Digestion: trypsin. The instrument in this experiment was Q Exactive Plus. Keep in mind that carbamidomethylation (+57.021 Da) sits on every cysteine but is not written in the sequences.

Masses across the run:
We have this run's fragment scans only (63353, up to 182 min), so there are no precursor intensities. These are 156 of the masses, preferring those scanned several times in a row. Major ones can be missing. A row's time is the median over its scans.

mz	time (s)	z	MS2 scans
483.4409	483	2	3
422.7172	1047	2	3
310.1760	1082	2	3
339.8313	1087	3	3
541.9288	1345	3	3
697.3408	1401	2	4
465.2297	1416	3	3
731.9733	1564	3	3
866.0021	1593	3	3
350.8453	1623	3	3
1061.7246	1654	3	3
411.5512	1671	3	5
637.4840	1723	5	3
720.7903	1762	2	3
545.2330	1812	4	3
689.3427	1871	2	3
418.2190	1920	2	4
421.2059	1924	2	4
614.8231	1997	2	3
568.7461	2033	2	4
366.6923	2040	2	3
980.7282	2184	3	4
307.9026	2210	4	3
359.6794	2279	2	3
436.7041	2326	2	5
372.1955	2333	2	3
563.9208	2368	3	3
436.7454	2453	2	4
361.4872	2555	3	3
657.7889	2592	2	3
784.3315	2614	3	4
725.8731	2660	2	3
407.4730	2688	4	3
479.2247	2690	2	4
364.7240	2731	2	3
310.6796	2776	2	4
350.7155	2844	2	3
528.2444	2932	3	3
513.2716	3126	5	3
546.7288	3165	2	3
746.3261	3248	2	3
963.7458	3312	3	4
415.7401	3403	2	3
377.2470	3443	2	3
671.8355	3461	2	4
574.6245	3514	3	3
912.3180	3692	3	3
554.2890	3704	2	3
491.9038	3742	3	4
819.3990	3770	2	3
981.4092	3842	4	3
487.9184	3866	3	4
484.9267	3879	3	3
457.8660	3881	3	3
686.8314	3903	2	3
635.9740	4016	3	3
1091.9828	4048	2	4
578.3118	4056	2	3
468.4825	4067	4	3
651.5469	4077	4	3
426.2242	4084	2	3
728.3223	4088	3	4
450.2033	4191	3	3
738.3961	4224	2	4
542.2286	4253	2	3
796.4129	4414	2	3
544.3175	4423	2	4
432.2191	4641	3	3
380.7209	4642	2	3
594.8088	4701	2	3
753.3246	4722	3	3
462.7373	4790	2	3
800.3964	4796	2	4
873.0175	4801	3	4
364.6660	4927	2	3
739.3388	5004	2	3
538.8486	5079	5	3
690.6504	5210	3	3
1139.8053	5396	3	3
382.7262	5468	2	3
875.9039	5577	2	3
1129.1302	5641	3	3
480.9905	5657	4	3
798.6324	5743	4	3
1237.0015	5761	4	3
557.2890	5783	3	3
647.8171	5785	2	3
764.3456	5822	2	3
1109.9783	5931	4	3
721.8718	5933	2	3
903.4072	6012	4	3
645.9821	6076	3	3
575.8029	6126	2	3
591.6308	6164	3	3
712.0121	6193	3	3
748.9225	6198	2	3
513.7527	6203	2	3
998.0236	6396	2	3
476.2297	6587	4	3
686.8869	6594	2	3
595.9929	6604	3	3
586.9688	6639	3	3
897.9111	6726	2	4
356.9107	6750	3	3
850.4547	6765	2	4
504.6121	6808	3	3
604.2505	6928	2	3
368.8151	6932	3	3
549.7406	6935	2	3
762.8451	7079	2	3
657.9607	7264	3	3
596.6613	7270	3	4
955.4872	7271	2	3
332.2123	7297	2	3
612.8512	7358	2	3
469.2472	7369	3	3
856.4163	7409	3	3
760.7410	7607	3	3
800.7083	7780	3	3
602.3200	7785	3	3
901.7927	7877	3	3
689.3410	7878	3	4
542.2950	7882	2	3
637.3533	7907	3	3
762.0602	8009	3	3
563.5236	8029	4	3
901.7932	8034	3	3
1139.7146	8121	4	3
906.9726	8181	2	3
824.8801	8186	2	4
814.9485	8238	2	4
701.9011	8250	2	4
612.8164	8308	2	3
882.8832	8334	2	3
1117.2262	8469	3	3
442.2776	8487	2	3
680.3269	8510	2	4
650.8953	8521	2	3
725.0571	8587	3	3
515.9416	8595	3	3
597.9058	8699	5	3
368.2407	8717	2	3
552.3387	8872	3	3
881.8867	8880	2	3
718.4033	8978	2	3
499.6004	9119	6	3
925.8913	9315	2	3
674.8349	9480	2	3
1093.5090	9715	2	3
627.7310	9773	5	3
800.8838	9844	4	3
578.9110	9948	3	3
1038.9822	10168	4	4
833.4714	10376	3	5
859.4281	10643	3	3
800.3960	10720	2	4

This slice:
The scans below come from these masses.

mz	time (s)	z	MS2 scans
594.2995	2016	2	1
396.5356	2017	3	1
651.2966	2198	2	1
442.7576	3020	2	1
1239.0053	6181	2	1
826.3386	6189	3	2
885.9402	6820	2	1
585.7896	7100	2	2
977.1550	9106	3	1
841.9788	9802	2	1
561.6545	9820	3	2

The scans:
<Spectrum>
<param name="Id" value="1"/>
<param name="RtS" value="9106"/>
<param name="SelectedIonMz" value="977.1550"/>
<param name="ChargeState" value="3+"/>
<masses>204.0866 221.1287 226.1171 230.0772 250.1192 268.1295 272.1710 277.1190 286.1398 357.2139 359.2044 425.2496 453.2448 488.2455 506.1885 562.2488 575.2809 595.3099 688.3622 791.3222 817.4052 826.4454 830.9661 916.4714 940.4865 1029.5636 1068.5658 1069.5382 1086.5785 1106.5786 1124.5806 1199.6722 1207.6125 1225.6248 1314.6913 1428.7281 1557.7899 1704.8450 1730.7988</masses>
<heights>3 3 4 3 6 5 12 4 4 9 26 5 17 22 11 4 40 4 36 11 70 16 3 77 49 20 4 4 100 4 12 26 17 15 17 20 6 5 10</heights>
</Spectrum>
Match: TTLHPLYNPSTFENDLGLVELSESPR
Certainty: 0.99
Annotation:
230.08  internal ND
268.13  internal PST-H2O
272.17  y2
277.12  internal FE
286.14  internal PST
359.20  y3
425.25  a4
453.24  b4
488.25  y4
506.19  internal FEND
562.25  internal PSTFE
575.28  y5
688.36  y6
817.41  y7
826.45  b7
916.47  y8
940.49  b8
1029.56  y9
1068.57  y10-H2O
1069.54  y10-NH3
1086.58  y10
1124.58  b10
1199.67  y11
1207.61  b11-H2O
1225.62  b11
1314.69  y12
1428.73  y13
1557.79  y14
1704.85  y15
1730.80  b15

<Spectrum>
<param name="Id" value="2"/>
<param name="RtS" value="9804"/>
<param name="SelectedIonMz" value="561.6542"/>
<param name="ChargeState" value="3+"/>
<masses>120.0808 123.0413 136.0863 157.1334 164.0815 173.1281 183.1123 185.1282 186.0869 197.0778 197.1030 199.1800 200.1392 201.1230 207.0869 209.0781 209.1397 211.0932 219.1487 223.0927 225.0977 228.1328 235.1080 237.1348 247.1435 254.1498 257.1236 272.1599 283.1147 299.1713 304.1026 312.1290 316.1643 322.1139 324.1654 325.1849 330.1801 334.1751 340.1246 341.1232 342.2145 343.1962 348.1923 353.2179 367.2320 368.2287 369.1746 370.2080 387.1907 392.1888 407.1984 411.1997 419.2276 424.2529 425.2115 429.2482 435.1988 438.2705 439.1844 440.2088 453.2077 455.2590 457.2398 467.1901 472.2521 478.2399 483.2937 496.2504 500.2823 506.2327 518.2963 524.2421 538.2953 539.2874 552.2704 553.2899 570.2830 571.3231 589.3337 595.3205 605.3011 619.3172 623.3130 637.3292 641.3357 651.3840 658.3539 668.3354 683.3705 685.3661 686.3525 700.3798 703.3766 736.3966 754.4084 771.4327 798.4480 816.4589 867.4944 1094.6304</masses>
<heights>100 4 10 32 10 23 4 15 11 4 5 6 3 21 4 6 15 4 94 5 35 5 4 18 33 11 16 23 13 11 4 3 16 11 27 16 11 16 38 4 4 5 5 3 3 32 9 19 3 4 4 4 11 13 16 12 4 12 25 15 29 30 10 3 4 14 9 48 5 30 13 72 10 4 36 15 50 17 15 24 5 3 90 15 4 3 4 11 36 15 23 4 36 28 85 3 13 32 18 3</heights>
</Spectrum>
Match: VFSLAANLIAIDSHVL
Certainty: 0.99
Annotation:
120.08  imm(F)
157.13  internal LA-CO
173.13  internal SL-CO
183.11  internal SL-H2O
185.13  internal LA
186.09  internal AN
197.10  internal SH-CO
201.12  internal SL
207.09  internal SH-H2O
209.14  internal HV-CO
219.15  a2
225.10  internal SH
228.13  y4++
235.11  internal FS
237.13  internal HV
247.14  b2
254.15  internal SLA-H2O
257.12  internal AAN
272.16  internal SLA
299.17  internal ANL
316.16  b3-H2O
322.11  internal DSH-H2O
324.17  internal SHV
330.18  internal FSL-H2O
334.18  b3
340.12  internal DSH
343.20  internal SLAA
348.19  internal FSL
368.23  y3
370.21  internal LAAN
419.23  internal FSLA
429.25  b4-H2O
453.21  internal IDSH
455.26  y4
500.28  b5-H2O
518.30  b5
570.28  y5
571.32  b6-H2O
589.33  b6
683.37  y6
685.37  b7-H2O
686.35  b7-NH3
703.38  b7
736.40  y7-H2O
754.41  y7
798.45  b8-H2O
816.46  b8
867.49  y8

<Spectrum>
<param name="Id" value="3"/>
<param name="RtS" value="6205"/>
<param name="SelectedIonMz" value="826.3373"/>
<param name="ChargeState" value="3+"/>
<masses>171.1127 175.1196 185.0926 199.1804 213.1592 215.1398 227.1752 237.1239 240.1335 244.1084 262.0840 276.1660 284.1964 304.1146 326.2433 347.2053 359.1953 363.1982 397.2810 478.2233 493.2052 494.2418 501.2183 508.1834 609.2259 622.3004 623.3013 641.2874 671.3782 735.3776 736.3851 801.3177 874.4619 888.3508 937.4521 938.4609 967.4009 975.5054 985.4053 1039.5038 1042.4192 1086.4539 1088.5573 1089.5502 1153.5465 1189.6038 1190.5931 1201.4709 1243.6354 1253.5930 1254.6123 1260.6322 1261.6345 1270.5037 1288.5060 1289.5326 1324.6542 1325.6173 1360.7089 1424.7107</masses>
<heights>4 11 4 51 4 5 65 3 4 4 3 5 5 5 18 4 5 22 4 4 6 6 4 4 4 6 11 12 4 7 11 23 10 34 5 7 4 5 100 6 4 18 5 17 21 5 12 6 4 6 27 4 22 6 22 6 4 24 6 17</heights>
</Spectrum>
Match: GSITCTYYGWSDTPSCYDSTR
Certainty: 0.99
Annotation:
175.12  y1
240.13  b3-H2O
276.17  y2
304.11  internal SDT
359.20  b4
363.20  y3
478.22  y4
493.21  y8++
501.22  b5-H2O
508.18  internal PSCY
641.29  y5
801.32  y6
888.35  y7
967.40  y8-H2O
985.41  y8
1086.45  y9
1201.47  y10
1270.50  y11-H2O
1288.51  y11

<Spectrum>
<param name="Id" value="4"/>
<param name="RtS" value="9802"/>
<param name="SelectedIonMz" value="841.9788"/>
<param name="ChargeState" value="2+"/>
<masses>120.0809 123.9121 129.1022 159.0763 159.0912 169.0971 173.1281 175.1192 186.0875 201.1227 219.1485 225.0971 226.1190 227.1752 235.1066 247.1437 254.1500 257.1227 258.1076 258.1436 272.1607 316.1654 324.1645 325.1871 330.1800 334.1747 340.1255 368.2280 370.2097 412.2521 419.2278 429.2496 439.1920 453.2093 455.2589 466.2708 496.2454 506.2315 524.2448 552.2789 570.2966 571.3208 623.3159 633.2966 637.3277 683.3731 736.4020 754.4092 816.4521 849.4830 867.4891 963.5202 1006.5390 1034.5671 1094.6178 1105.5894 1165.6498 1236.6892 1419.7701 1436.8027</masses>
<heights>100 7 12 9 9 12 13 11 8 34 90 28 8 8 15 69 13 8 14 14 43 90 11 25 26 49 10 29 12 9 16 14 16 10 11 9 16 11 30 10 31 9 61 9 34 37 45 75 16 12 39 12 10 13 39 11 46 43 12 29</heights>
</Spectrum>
Same neutral mass as scan 2, at another charge and at about the same time. Recurring here: that scan's b2, b3, b8, y3, y4, y6, y7 and y8.
Match: VFSLAANLIAIDSHVL
Certainty: 0.99
Annotation:
120.08  imm(F)
173.13  internal SL-CO
186.09  internal AN
201.12  internal SL
219.15  a2
225.10  internal SH
227.18  internal LI
235.11  internal FS
247.14  b2
254.15  internal SLA-H2O
257.12  internal AAN
272.16  internal SLA
316.17  b3-H2O
324.16  internal SHV
334.17  b3
340.13  internal DSH
368.23  y3
370.21  internal LAAN
412.25  internal ANLI
419.23  internal FSLA
429.25  b4-H2O
439.19  internal DSHV
453.21  internal IDSH
455.26  y4
552.28  y5-H2O
571.32  b6-H2O
683.37  y6
736.40  y7-H2O
754.41  y7
816.45  b8
849.48  y8-H2O
867.49  y8
1094.62  y10
1165.65  y11
1236.69  y12
1419.77  y14-NH3
1436.80  y14

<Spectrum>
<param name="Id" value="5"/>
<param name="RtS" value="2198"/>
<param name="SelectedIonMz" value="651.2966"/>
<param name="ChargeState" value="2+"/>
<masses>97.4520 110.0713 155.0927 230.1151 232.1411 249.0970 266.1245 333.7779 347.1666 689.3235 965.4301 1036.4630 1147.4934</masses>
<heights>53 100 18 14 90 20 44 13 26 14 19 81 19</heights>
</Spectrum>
Match: HQAFENEVN(deam)GR
Certainty: 0.99
Annotation:
110.07  imm(H)
232.14  y2
249.10  b2-NH3
266.12  b2
347.17  y3
689.32  y6
965.43  y8
1036.46  y9
1147.49  y10-NH3

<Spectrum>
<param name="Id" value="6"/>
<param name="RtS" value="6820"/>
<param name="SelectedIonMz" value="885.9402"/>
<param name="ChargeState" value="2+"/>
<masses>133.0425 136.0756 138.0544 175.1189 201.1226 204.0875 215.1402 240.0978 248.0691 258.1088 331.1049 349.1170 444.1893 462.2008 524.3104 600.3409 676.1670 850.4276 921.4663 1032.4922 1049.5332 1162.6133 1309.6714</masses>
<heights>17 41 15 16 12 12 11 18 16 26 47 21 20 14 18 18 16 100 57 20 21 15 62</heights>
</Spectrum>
Match: SCTIFIQAPNDYTIK
Certainty: 0.99
Annotation:
133.04  imm(C(cam))
136.08  imm(Y)
215.14  internal TI
248.07  b2
331.10  b3-H2O
349.12  b3
444.19  b4-H2O
462.20  b4
524.31  y4
850.43  b7
921.47  b8
1032.49  y9-NH3
1049.53  y9
1162.61  y10
1309.67  y11

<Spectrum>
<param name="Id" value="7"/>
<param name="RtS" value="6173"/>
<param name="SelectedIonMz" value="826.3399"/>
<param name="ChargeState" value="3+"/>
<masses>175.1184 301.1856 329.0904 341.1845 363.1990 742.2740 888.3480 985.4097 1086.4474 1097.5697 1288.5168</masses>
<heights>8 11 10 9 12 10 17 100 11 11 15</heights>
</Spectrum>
The same precursor as scan 3. Shared peaks include that scan's y1, y3, y7, y8, y9 and y11.
Match: GSITCTYYGWSDTPSCYDSTR
Certainty: 0.90
Annotation:
175.12  y1
341.18  b4-H2O
363.20  y3
888.35  y7
985.41  y8
1086.45  y9
1288.52  y11

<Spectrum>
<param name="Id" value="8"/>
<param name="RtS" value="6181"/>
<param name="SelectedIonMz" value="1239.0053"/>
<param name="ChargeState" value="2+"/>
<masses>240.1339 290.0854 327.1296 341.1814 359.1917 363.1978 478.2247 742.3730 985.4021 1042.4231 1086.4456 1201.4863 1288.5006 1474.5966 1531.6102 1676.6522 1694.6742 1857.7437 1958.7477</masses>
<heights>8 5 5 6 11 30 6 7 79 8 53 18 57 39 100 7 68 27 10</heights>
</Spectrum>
The same neutral mass as scan 7, in a different charge state and at about the same time. Recurring here: that scan's y3, y8, y9 and y11.
Match: GSITCTYYGWSDTPSCYDSTR
Certainty: 0.99
Annotation:
240.13  b3-H2O
341.18  b4-H2O
359.19  b4
363.20  y3
478.22  y4
985.40  y8
1086.45  y9
1201.49  y10
1288.50  y11
1474.60  y12
1531.61  y13
1676.65  y14-H2O
1694.67  y14
1857.74  y15

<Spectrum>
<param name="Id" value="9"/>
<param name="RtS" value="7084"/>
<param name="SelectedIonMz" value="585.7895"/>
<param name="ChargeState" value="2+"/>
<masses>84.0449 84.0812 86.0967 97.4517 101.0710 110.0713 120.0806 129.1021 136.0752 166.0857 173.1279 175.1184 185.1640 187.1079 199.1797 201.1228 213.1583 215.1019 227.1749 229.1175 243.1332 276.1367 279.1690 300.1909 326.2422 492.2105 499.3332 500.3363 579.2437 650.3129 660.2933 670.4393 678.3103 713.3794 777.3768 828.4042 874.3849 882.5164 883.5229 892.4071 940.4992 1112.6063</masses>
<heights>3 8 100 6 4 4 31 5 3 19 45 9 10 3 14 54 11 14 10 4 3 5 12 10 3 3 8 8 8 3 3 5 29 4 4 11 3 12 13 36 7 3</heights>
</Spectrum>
Match: M(ox)KTDSVVDLF
Certainty: 0.99
Annotation:
84.08  imm(K-NH3)
86.10  imm(L/I)
120.08  imm(F)
166.09  y1
187.11  internal SV
201.12  internal DL-CO
215.10  internal VD
229.12  internal DL
276.14  b2
279.17  y2
492.21  b4
579.24  b5
650.31  a6
660.29  b6-H2O
678.31  b6
713.38  b7-CH4SO
777.38  b7
828.40  b8-CH4SO
892.41  b8

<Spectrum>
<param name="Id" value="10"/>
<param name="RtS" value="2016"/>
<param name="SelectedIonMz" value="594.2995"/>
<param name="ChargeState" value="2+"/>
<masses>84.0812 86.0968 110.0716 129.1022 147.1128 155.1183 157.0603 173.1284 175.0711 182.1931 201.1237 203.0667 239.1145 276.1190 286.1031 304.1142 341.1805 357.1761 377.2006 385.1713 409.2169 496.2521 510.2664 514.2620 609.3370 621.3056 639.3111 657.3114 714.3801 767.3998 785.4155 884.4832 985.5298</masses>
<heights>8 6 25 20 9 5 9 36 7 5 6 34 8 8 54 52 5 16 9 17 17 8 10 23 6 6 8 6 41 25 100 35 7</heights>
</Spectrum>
Match: SDTVASLHTEK
Certainty: 0.99
Annotation:
84.08  imm(K-NH3)
86.10  imm(L/I)
110.07  imm(H)
129.10  y1-H2O
147.11  y1
173.13  internal TV-CO
175.07  a2
201.12  internal TV
203.07  b2
239.11  internal HT
276.12  a3
286.10  b3-H2O
304.11  b3
377.20  y3
385.17  b4-H2O
409.22  internal ASLH
496.25  y4-H2O
514.26  y4
609.34  y5-H2O
714.38  y6
767.40  y7-H2O
785.42  y7
884.48  y8
985.53  y9

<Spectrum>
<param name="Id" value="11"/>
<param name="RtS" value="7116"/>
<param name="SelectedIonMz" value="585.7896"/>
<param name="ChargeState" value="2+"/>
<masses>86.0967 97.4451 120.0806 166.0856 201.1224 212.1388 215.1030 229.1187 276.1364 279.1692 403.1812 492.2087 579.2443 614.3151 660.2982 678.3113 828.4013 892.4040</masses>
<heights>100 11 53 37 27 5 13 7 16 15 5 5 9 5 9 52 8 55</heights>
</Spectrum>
Same precursor as scan 9. Recurring here: scan 9's b2, b4, b5, b6, b8, y1 and y2.
Match: M(ox)KTDSVVDLF
Certainty: 0.99
Annotation:
86.10  imm(L/I)
120.08  imm(F)
166.09  y1
201.12  internal DL-CO
212.14  b2-CH4SO
215.10  internal VD
229.12  internal DL
276.14  b2
279.17  y2
403.18  internal TDSV
492.21  b4
579.24  b5
614.32  b6-CH4SO
660.30  b6-H2O
678.31  b6
828.40  b8-CH4SO
892.40  b8

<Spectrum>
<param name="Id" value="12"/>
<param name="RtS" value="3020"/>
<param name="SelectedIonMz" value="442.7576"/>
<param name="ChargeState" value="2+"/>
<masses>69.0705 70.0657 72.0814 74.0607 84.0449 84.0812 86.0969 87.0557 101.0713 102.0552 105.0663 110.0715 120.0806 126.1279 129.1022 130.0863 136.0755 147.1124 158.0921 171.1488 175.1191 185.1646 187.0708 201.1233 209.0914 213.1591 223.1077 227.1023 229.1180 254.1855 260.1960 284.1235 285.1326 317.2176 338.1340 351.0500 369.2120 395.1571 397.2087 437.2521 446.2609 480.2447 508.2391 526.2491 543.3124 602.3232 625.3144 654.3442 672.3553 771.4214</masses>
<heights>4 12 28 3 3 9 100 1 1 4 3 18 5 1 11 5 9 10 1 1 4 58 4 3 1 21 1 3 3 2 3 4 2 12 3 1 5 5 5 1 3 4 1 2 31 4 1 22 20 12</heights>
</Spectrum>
Match: IVEPEGIK
Certainty: 0.99
Annotation:
70.07  imm(P)
72.08  imm(V)
84.04  imm(E-H2O)
84.08  imm(K-NH3)
86.10  imm(L/I)
102.06  imm(E)
129.10  y1-H2O
130.09  y1-NH3
147.11  y1
185.16  a2
187.07  internal EG
201.12  internal VE-CO
209.09  internal EP-H2O
213.16  b2
227.10  internal EP
229.12  internal VE
260.20  y2
284.12  internal PEG
317.22  y3
397.21  internal PEGI
446.26  y4
543.31  y5
625.31  b6
654.34  y6-H2O
672.36  y6
771.42  y7

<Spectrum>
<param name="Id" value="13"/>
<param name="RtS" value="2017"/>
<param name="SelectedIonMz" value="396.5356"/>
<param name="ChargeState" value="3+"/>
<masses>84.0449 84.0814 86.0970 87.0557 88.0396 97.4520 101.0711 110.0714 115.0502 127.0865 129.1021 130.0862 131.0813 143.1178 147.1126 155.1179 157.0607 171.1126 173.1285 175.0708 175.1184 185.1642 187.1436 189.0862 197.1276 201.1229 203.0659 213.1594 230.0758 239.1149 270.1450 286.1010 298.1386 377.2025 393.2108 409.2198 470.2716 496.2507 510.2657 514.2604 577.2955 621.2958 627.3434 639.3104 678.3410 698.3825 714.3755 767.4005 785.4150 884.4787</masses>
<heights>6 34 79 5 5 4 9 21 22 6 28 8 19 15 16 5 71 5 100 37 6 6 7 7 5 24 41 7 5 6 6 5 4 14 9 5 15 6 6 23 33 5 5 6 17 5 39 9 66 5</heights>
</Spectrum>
Same neutral mass as scan 10, at another charge and at about the same time. Recurring here: scan 10's b2, y1, y3, y4, y6, y7 and y8.
Match: SDTVASLHTEK
Certainty: 0.99
Annotation:
84.04  imm(E-H2O)
84.08  imm(K-NH3)
86.10  imm(L/I)
88.04  imm(D)
110.07  imm(H)
129.10  y1-H2O
130.09  y1-NH3
143.12  internal VA-CO
147.11  y1
171.11  internal VA
173.13  internal TV-CO
175.07  a2
201.12  internal TV
203.07  b2
239.11  internal HT
286.10  b3-H2O
377.20  y3
393.21  y7++
409.22  internal ASLH
496.25  y4-H2O
514.26  y4
627.34  y5
714.38  y6
767.40  y7-H2O
785.42  y7
884.48  y8

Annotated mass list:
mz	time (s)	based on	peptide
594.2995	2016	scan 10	SDTVASLHTEK
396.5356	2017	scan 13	SDTVASLHTEK
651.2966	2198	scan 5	HQAFENEVN(deam)GR
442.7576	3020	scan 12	IVEPEGIK
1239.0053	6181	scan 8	GSITCTYYGWSDTPSCYDSTR
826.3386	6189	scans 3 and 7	GSITCTYYGWSDTPSCYDSTR
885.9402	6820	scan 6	SCTIFIQAPNDYTIK
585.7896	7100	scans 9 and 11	M(ox)KTDSVVDLF
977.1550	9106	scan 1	TTLHPLYNPSTFENDLGLVELSESPR
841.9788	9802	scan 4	VFSLAANLIAIDSHVL
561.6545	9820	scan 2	VFSLAANLIAIDSHVL